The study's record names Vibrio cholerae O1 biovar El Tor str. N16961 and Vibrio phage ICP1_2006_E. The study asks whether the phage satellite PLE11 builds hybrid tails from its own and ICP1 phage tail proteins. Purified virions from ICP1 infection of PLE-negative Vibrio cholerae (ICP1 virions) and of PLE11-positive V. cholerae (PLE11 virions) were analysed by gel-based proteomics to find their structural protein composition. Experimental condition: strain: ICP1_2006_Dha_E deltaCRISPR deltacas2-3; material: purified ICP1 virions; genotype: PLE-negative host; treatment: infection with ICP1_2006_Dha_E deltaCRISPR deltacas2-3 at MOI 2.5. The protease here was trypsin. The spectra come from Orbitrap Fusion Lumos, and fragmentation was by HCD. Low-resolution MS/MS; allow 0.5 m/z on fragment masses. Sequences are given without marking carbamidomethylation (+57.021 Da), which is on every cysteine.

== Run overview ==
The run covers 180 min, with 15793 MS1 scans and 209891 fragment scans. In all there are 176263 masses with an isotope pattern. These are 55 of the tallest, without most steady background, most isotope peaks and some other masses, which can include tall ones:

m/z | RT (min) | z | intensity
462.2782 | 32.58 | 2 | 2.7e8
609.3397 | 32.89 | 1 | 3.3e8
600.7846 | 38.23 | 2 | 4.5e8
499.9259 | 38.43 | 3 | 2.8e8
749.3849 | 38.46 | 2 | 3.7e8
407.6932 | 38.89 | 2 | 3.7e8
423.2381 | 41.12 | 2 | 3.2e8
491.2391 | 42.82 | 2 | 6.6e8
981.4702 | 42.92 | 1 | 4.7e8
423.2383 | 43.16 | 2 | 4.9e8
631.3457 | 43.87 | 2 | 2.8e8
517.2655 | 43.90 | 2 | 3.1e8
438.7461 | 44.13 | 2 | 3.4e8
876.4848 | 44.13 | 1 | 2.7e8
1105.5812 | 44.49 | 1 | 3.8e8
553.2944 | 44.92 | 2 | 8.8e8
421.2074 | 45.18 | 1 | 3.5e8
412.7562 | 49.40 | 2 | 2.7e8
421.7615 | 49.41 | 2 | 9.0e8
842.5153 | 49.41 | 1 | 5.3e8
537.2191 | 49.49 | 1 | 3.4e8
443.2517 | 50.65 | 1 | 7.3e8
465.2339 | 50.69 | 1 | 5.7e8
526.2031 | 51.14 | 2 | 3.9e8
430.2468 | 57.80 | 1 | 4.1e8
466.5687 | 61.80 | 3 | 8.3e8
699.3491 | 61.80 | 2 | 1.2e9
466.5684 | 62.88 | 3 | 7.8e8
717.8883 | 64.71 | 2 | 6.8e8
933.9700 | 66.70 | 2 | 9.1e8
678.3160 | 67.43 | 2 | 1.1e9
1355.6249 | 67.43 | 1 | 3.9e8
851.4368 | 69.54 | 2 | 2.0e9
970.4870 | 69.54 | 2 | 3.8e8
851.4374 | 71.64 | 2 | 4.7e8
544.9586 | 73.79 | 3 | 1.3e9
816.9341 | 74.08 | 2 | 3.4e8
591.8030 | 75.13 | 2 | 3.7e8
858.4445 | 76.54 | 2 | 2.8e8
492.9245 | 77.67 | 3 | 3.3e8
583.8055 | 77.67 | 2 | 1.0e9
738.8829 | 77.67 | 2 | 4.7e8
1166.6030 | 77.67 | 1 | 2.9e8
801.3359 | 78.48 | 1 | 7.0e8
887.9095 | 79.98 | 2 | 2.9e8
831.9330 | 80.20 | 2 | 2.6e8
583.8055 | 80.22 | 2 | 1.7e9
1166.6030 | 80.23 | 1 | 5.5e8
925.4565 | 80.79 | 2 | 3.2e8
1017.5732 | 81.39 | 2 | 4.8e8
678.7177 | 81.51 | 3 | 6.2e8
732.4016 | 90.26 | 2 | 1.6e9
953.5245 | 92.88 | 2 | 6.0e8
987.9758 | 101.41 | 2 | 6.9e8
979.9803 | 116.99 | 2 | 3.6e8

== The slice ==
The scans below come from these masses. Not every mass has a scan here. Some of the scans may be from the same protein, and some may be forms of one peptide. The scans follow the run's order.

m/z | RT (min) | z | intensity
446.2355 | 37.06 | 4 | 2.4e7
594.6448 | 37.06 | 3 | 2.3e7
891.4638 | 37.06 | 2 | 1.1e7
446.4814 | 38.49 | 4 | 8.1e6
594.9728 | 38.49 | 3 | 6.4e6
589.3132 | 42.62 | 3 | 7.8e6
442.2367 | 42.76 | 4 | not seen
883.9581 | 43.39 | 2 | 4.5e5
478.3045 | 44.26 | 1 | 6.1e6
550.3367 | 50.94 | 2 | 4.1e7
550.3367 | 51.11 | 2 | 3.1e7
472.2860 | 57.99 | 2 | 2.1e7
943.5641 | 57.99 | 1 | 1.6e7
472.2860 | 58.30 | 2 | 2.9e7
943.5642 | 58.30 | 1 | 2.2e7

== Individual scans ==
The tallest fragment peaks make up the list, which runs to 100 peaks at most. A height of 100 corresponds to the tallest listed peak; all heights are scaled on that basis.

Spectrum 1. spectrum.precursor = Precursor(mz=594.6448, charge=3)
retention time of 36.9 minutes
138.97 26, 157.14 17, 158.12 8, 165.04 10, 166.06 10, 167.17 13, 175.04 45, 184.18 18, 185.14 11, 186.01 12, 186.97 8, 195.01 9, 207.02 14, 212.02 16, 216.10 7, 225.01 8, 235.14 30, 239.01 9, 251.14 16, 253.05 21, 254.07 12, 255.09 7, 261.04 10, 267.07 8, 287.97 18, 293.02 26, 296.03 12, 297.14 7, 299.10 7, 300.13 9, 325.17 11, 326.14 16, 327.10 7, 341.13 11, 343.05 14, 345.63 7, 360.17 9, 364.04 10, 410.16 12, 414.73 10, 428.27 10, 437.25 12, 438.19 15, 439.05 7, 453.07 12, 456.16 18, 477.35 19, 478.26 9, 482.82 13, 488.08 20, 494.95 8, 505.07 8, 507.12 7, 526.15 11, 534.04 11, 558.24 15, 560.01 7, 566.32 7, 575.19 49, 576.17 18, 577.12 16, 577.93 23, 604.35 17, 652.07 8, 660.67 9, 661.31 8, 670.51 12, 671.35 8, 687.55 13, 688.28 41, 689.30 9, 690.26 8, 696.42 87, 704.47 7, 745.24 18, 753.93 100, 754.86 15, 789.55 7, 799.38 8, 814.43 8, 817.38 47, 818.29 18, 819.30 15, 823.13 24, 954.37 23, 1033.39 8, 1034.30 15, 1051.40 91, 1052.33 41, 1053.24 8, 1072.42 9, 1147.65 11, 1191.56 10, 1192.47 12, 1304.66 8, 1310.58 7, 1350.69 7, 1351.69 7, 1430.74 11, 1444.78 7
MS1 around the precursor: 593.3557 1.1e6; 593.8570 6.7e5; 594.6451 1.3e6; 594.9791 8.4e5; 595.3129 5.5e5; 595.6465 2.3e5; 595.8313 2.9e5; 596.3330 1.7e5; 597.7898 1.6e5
Assignment: M[Oxidation]KDALRPHELSQGQR (confidence 99%)
Source protein: Uncharacterized protein ORF127 (ORF127, F1D1F0, Vibrio phage ICP1)
Identified fragments:
ion	m/z
y13^2+	753.93
y9	1051.40
y12^2+	696.42
y5 or b5	575.19
y7	817.38
y1	175.04
y9 M+1	1052.33
y6	688.28
y8	954.37
y4	488.08
b5^2+ or y5^2+	287.97
y7 M+1	818.29
y10^2+ or b10^2+	604.35
b5-NH3 or y5-NH3	558.24
y3-NH3	343.05
y9^2+	526.15
b7^2+	414.73
y6 M+1	689.30
y11^2+	660.67
y3	360.17
y7-H2O	799.38
y9-H2O	1033.39

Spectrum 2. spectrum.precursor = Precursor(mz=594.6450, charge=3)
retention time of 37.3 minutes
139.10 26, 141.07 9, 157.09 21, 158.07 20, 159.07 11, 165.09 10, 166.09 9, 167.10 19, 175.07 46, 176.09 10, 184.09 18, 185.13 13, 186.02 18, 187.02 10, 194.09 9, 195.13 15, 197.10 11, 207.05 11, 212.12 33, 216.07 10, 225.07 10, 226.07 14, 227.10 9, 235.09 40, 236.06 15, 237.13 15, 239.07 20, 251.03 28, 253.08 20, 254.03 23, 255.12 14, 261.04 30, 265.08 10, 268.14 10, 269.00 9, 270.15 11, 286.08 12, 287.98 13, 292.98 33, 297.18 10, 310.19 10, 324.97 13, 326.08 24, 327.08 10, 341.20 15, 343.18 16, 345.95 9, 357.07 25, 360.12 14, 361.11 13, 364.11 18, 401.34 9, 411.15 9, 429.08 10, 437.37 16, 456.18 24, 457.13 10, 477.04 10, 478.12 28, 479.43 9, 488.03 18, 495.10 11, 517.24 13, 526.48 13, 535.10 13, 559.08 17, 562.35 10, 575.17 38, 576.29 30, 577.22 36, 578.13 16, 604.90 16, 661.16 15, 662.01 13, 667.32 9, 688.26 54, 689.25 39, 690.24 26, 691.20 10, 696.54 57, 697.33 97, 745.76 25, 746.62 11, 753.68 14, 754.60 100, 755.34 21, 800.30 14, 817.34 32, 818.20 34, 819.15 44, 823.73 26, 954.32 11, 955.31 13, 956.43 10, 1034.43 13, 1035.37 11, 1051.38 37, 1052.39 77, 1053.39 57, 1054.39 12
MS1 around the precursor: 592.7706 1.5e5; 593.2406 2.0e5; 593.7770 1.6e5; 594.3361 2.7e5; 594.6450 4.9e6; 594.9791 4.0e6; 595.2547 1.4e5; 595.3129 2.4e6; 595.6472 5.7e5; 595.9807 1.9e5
Same precursor as scan 1 and at about the same time. Recurring here: that scan's y1, y3, y6, y7, y8, y9 and y12^2+.
Assignment: M[Oxidation]KDALRPHELSQGQR (confidence 99%)
Source protein: Uncharacterized protein ORF127 (ORF127, F1D1F0, Vibrio phage ICP1)
Identified fragments:
ion	m/z
y12^2+	696.54
y6	688.26
y1	175.07
y5 or b5	575.17
y9	1051.38
y14^2+	818.20
y7	817.34
y3	360.12
y2-NH3	286.08
y8	954.32

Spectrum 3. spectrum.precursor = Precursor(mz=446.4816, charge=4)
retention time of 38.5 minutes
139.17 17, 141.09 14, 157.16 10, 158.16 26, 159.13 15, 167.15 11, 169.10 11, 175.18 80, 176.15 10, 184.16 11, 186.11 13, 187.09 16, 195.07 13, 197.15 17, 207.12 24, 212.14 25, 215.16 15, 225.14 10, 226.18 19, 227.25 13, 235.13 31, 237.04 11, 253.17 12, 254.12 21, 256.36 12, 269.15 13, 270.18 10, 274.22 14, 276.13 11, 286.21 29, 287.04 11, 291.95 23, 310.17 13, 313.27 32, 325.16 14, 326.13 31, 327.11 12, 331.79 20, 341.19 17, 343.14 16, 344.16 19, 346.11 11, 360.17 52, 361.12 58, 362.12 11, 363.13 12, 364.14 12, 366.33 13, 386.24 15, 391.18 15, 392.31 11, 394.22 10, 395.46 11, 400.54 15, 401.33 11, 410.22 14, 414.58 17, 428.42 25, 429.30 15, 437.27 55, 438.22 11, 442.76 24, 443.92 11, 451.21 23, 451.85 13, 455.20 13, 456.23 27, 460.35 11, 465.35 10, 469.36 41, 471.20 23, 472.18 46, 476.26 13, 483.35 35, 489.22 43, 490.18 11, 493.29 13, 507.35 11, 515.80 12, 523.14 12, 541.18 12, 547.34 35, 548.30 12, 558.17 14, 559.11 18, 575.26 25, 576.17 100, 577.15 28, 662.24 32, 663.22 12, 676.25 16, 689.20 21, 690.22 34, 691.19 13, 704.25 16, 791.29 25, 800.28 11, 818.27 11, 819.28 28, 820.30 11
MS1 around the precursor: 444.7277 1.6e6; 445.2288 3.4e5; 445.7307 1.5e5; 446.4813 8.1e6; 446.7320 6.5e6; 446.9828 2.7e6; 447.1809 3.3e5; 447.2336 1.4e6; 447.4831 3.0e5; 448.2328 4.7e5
Assignment: M[Oxidation]KDALRPHELSQGQ[Deamidated]R (confidence 75%); else M[Oxidation]KDALRPHELSQ[Deamidated]GQR (confidence 15%); else M[Oxidation]KDALRPHELSQGQR[Deamidated] (confidence 5%)
Localization is not certain.
Source protein: Uncharacterized protein ORF127 (ORF127, F1D1F0, Vibrio phage ICP1)
Identified fragments (best match):
ion	m/z
y5	576.17
y1	175.18
y3	361.12
y4-NH3	472.18
y4	489.22
b8^2+	483.35
y5 M+1	577.15
b5	575.26
y4-H2O	471.20
y3-NH3	344.16
y3-H2O	343.14
b3	391.18
a3	363.13
y4 M+1	490.18
b2	276.13
y3 M+1	362.12

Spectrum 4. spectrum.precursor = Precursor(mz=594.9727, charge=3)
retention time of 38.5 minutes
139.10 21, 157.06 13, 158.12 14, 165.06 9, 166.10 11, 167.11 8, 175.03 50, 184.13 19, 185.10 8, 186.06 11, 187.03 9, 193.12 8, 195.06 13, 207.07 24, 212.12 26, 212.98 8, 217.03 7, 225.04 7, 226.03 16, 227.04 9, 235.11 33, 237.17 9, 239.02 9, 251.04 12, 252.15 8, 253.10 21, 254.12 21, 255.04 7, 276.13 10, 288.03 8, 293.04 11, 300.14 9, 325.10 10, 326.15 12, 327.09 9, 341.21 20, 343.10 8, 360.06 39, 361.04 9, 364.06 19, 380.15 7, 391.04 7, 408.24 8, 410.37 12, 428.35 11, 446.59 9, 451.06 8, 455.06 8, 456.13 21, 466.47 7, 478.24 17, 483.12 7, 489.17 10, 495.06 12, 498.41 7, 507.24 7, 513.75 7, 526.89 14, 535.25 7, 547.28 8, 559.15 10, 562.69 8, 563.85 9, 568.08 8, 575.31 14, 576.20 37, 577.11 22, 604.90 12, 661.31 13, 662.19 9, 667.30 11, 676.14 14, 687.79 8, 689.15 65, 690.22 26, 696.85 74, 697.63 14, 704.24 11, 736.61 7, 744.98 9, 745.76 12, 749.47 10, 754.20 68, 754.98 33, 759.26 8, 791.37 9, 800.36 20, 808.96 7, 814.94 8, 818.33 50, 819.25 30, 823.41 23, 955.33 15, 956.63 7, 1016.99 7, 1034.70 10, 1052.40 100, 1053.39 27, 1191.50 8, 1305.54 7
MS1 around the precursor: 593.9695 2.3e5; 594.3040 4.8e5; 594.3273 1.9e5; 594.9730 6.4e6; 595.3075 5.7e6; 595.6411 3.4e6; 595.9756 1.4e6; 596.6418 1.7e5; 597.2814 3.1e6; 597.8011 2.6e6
Against scan 2, this peptide measures about 0.98 Da heavier. Recurring here: that scan's y1, y3 and y12^2+.
Assignment: M[Oxidation]KDALRPHELSQ[Deamidated]GQR (confidence 75%); else M[Oxidation]KDALRPHELSQGQ[Deamidated]R (confidence 25%)
Localization is not certain.
Source protein: Uncharacterized protein ORF127 (ORF127, F1D1F0, Vibrio phage ICP1)
Identified fragments (best match):
ion	m/z
y9	1052.40
y12^2+	696.85
y13^2+	754.20
y6	689.15
y1	175.03
y7 or y14^2+	818.33
y3	360.06
y5	576.20
y9 M+1	1053.39
y6 M+1	690.22
y8^2+	478.24
y8	955.33
y9^2+	526.89
b5	575.31
y11^2+	661.31
y1-H2O	157.06
y10^2+	604.90
b2	276.13
y5-NH3	559.15
y4	489.17
y3 M+1	361.04
b5^2+	288.03
y3-NH3	343.10
y12-H2O^2+	687.79
y10-NH3	1191.50
a5	547.28
b3	391.04
b8^2+	483.12

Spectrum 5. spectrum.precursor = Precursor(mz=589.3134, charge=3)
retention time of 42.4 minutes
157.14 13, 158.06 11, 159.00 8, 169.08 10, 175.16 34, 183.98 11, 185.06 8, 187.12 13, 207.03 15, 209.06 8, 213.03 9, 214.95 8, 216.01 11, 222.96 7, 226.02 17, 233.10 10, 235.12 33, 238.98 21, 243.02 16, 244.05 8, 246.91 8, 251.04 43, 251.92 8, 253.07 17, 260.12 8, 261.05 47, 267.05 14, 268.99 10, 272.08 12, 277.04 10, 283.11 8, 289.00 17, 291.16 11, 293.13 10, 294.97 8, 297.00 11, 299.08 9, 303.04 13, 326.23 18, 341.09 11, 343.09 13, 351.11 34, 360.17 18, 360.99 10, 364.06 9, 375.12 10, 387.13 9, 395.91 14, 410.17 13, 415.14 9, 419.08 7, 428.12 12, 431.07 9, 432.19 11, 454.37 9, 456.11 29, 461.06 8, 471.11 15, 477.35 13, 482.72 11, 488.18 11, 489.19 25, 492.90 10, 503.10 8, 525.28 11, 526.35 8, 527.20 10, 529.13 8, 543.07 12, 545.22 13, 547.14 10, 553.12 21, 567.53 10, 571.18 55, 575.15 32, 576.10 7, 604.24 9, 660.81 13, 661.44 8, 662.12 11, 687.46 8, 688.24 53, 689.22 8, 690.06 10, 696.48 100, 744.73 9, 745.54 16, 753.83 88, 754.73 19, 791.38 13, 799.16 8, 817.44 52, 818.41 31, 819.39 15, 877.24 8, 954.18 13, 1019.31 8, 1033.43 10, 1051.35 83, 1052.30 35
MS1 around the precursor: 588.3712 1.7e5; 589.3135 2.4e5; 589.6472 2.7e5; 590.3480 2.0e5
Relative to scan 1, this peptide measures about 15.99 Da lighter. Shared peaks include scan 1's y3, y4, y6, y7, y9, y11^2+, y12^2+ and y13^2+.
Assignment: MKDALRPHELSQGQR (confidence 99%)
Source protein: Uncharacterized protein ORF127 (ORF127, F1D1F0, Vibrio phage ICP1)
Identified fragments:
ion	m/z
y12^2+	696.48
y13^2+	753.83
y9	1051.35
y6	688.24
y7	817.44
y9 M+1	1052.30
y1	175.16
y9^3+	351.11
y5	575.15
y7 M+1	818.41
y3	360.17
b2-NH3	243.02
y11^2+	660.81
y2	303.04
b4-H2O	428.12
y4	488.18
b3	375.12
y10^2+	604.24
y6 M+1	689.22
b2	260.12
y13^3+	503.10
y5 M+1	576.10

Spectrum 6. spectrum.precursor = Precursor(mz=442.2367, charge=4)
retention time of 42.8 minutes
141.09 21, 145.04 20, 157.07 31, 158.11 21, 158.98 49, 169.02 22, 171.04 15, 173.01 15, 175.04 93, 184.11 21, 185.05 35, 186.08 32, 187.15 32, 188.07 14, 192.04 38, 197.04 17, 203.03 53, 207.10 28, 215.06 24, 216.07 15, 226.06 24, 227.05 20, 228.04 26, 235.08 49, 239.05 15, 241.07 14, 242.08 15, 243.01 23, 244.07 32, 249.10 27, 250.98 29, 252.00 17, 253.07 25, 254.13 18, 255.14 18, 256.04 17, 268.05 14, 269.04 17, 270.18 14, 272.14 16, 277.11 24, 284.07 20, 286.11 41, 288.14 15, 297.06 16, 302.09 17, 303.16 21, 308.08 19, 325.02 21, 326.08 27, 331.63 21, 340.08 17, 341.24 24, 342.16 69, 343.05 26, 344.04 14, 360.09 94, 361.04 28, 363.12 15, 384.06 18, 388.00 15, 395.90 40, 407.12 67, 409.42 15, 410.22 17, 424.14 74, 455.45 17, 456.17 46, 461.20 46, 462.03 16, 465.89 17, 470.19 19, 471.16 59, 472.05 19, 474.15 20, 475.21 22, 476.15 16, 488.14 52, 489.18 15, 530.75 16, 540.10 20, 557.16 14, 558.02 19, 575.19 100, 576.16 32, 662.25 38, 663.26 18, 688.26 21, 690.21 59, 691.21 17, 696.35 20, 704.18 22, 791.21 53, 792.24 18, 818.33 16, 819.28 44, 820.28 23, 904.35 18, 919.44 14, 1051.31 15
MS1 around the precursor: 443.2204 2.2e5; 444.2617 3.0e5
The same neutral mass as scan 5, at another charge and at about the same time. The peaks in common include that scan's y1, y2, y3, y4, y5, y6, y9 and y12^2+.
Assignment: MKDALRPHELSQGQR (confidence 99%)
Source protein: Uncharacterized protein ORF127 (ORF127, F1D1F0, Vibrio phage ICP1)
Identified fragments:
ion	m/z
y5	575.19
y3	360.09
y1	175.04
y3-H2O	342.16
b7^2+	407.12
y4	488.14
y5 M+1	576.16
y1-H2O	157.07
y3 M+1	361.04
b2-NH3	243.01
b8^2+	475.21
y2	303.16
y6	688.26
y12^2+	696.35
y9	1051.31
b2-H2O	242.08
y7^2+	409.42
y4 M+1	489.18
y5-H2O	557.16

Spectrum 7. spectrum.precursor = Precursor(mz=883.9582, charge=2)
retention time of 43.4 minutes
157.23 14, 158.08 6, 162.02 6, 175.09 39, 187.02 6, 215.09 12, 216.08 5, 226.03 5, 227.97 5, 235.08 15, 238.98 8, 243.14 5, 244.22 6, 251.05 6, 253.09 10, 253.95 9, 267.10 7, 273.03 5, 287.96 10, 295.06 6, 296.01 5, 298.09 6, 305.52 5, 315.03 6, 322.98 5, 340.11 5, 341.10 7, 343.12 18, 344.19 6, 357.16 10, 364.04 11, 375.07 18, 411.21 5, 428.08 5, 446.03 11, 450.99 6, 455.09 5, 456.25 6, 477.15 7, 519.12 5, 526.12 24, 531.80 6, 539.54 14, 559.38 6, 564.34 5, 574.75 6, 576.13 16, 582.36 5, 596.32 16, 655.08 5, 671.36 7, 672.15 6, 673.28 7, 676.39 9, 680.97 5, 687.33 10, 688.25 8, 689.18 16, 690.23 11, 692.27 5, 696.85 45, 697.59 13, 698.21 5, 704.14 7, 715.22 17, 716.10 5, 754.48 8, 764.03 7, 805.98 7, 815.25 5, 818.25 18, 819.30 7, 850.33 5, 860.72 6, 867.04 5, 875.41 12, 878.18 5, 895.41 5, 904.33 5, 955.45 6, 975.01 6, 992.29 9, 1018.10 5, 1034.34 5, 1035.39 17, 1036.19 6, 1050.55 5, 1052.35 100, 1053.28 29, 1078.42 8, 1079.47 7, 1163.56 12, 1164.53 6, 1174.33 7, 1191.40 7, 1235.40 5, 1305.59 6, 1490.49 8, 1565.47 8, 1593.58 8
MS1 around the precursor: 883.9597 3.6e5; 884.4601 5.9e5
Compared with scan 5, the neutral mass is about 0.98 Da heavier. Recurring here: that scan's b3, y1 and y12^2+.
Assignment: MKDALRPHELSQGQ[Deamidated]R (confidence 75%); else MKDALRPHELSQ[Deamidated]GQR (confidence 20%)
Localization is not certain.
Source protein: Uncharacterized protein ORF127 (ORF127, F1D1F0, Vibrio phage ICP1)
Identified fragments (best match):
ion	m/z
y9	1052.35
y12^2+	696.85
y1	175.09
y9 M+1	1053.28
y7	818.25
y3-H2O	343.12
b3	375.07
y9-NH3	1035.39
b6	715.22
y6	689.18
y5	576.13
b4	446.03
b3-H2O	357.16
a6	687.33
y13^2+	754.48
b9	1078.42
y7 M+1	819.30
y8	955.45
y9-H2O	1034.34
b6 M+1	716.10
b4-H2O	428.08
b6-NH3	698.21

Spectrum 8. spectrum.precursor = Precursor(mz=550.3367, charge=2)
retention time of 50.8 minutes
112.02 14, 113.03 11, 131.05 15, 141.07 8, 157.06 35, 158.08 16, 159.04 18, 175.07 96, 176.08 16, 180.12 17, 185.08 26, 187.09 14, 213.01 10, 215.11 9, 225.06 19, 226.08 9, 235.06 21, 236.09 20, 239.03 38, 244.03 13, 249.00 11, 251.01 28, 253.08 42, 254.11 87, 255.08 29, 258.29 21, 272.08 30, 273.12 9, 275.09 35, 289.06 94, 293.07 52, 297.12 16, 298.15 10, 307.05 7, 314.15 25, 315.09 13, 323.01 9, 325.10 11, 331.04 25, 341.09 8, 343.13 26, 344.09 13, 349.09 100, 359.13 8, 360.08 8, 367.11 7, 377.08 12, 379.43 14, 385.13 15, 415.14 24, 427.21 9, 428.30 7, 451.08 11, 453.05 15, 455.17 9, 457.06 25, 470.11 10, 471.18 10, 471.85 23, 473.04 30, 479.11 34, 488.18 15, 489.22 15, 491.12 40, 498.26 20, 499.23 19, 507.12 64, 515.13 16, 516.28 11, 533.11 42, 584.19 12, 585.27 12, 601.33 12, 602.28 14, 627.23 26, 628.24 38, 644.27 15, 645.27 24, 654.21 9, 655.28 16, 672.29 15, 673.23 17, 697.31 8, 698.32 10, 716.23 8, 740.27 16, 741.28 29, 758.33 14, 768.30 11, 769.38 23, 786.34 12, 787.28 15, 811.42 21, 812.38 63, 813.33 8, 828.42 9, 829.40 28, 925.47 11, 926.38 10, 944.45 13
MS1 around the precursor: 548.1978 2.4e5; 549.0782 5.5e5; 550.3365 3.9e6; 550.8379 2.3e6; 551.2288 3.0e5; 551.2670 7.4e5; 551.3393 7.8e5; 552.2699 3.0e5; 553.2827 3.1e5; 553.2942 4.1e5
Assignment: GTIAIEAIRR (confidence 99%)
Source protein: Uncharacterized protein ORF127 (ORF127, F1D1F0, Vibrio phage ICP1)
Identified fragments:
ion	m/z
y1	175.07
b3-H2O	254.11
y1-H2O	157.06
b3	272.08
b4	343.13
y2	331.04
b8	769.38
b2	159.04
y4	515.13
y5	644.27
a2	131.05
a3	244.03
b6	585.27
b4-H2O	325.10
b9	925.47
y7	828.42
b2-H2O	141.07

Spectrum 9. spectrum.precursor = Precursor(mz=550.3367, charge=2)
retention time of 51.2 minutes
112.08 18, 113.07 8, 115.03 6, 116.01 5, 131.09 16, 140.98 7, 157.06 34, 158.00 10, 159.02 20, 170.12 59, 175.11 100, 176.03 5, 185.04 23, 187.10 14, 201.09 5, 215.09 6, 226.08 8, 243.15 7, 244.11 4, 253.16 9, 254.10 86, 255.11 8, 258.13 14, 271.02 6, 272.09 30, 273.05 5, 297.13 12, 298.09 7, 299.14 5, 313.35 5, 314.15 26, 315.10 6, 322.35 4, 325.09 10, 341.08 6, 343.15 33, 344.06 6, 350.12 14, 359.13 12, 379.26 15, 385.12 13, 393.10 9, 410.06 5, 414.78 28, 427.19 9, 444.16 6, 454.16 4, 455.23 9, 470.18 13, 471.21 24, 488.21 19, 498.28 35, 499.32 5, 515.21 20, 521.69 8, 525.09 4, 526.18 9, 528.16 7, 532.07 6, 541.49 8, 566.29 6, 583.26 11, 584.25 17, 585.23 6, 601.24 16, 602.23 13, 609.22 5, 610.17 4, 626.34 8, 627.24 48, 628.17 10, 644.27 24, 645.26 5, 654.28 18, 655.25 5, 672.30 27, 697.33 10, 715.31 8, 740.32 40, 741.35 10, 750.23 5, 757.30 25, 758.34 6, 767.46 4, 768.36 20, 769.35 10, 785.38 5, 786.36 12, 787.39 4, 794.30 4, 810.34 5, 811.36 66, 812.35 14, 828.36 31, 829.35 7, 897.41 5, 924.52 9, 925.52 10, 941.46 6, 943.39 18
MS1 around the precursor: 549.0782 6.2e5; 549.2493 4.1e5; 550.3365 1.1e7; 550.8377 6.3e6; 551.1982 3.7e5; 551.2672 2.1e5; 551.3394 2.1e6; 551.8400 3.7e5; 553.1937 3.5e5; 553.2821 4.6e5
Same precursor as scan 8 and at about the same time. Shared peaks include that scan's b3, b4, b6, b9, y1, y4, y5 and y7.
Assignment: GTIAIEAIRR (confidence 99%)
Source protein: Uncharacterized protein ORF127 (ORF127, F1D1F0, Vibrio phage ICP1)
Identified fragments:
ion	m/z
y1	175.11
b3-H2O	254.10
y7-NH3	811.36
y5-NH3	627.24
y6-NH3	740.32
y4-NH3	498.28
y1-H2O	157.06
b4	343.15
y7	828.36
b3	272.09
y7^2+	414.78
y2-NH3	314.15
y6	757.30
y5	644.27
y8^2+	471.21
b2	159.02
y4	515.21
a2	131.09
y6^2+	379.26
y7-NH3 M+1	812.35
y5-NH3 M+1	628.17
y6-NH3 M+1	741.35
b9	925.52
b4-H2O	325.09
y8-NH3	924.52
y3-NH3	427.19
precursor-H2O^2+	541.49
y5-H2O	626.34
y7 M+1	829.35
b2-H2O	140.98
y3	444.16
y8	941.46
y6 M+1	758.34
b6	585.23
y4-NH3 M+1	499.32
y7-H2O	810.34
y5 M+1	645.26

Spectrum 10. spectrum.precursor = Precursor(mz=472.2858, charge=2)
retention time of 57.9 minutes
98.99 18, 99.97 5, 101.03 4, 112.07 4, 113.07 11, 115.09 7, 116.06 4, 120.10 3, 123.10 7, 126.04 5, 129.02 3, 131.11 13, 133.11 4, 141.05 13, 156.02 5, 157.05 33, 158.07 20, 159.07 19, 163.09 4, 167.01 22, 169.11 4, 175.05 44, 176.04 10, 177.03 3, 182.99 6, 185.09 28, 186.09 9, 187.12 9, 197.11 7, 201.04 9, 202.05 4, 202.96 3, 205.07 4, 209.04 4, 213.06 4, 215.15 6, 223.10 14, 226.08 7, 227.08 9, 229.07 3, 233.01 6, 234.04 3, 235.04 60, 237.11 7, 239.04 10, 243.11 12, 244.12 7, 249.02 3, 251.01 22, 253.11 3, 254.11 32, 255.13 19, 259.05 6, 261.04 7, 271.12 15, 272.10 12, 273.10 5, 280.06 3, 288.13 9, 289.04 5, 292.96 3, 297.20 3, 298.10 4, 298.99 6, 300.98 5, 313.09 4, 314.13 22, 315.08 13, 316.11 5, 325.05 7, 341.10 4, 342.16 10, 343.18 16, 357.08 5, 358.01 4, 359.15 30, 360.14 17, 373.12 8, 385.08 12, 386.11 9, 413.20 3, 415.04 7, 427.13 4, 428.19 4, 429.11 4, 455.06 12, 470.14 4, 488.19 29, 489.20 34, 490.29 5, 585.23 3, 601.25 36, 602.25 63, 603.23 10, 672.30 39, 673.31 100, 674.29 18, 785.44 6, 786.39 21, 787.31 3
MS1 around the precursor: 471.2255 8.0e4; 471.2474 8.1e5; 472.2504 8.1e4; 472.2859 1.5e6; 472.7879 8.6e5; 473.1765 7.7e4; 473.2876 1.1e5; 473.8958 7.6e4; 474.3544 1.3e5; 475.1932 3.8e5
Against scan 8, this peptide measures about 156.10 Da lighter. The peaks in common include that scan's b3, b4, b6 and y1. Shifted by that mass: that scan's y4 to 359.15 (y3 here), y5 to 488.19 (y4 here), y7 to 672.30 (y6 here).
Assignment: GTIAIEAIR (confidence 99%)
Source protein: Uncharacterized protein ORF127 (ORF127, F1D1F0, Vibrio phage ICP1)
Identified fragments:
ion	m/z
y1	175.05
y6	672.30
y5	601.25
y1-H2O	157.05
b3-H2O	254.11
y3	359.15
y4	488.19
b4	343.18
y2-NH3	271.12
b2-H2O	141.05
b3	272.10
y3-NH3	342.16
y2	288.13
b4-H2O	325.05
y7	785.44
y3-H2O	341.10
b6	585.23

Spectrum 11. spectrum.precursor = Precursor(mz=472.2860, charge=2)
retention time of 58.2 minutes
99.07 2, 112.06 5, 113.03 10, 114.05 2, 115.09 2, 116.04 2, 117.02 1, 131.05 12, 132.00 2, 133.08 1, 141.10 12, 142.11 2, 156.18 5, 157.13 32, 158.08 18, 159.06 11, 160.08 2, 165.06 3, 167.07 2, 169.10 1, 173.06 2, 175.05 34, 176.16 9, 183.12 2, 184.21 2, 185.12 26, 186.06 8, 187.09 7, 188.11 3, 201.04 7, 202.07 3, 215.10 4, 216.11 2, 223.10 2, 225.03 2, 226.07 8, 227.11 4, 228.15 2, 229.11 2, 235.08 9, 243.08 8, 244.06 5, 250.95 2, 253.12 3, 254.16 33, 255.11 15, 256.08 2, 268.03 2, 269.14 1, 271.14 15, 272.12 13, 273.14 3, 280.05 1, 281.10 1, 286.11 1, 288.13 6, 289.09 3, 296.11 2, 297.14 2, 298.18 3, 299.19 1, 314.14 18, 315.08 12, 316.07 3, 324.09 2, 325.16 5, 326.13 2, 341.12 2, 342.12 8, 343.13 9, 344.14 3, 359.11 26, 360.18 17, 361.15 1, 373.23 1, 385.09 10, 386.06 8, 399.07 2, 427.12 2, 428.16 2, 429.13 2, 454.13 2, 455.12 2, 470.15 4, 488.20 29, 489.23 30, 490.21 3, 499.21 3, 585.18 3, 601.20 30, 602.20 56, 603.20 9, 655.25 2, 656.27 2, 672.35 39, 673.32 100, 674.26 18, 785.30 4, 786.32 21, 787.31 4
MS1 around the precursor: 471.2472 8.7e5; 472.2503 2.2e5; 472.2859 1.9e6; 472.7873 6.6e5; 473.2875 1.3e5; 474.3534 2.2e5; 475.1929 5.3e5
The same precursor as scan 10 and at about the same time. The peaks in common include scan 10's b4, b6, y1, y2, y3, y4, y5 and y6.
Assignment: GTIAIEAIR (confidence 99%)
Source protein: Uncharacterized protein ORF127 (ORF127, F1D1F0, Vibrio phage ICP1)
Identified fragments:
ion	m/z
y6	672.35
y1	175.05
b3-H2O	254.16
y1-H2O	157.13
y5	601.20
y4	488.20
y3	359.11
y2-NH3	271.14
b3	272.12
b2-H2O	141.10
a2	131.05
b2	159.06
b4	343.13
y3-NH3	342.12
y2	288.13
b4-H2O	325.16
y4-H2O	470.15
b6	585.18

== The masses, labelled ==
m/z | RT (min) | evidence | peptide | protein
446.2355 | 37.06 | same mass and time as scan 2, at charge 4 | M[Oxidation]KDALRPHELSQGQR | ORF127
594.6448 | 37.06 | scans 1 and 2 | M[Oxidation]KDALRPHELSQGQR | ORF127
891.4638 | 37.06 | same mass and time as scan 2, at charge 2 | M[Oxidation]KDALRPHELSQGQR | ORF127
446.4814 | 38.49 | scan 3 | M[Oxidation]KDALRPHELSQGQ[Deamidated]R (site uncertain) | ORF127
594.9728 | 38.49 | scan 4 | M[Oxidation]KDALRPHELSQ[Deamidated]GQR (site uncertain) | ORF127
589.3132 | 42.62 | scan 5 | MKDALRPHELSQGQR | ORF127
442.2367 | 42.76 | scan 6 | MKDALRPHELSQGQR | ORF127
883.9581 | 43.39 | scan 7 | MKDALRPHELSQGQ[Deamidated]R (site uncertain) | ORF127
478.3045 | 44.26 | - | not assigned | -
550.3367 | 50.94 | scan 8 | GTIAIEAIRR | ORF127
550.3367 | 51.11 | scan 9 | GTIAIEAIRR | ORF127
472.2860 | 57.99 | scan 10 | GTIAIEAIR | ORF127
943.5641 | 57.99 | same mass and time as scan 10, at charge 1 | GTIAIEAIR | ORF127
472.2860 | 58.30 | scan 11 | GTIAIEAIR | ORF127
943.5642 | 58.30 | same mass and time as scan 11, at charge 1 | GTIAIEAIR | ORF127

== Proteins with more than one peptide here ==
- Scans 1, 2, 3, 4, 5, 6, 7, 8, 9, 10 and 11: 3 peptides of Uncharacterized protein ORF127 (ORF127, F1D1F0, Vibrio phage ICP1). These scans cover residues 36-60 of its 508 residues.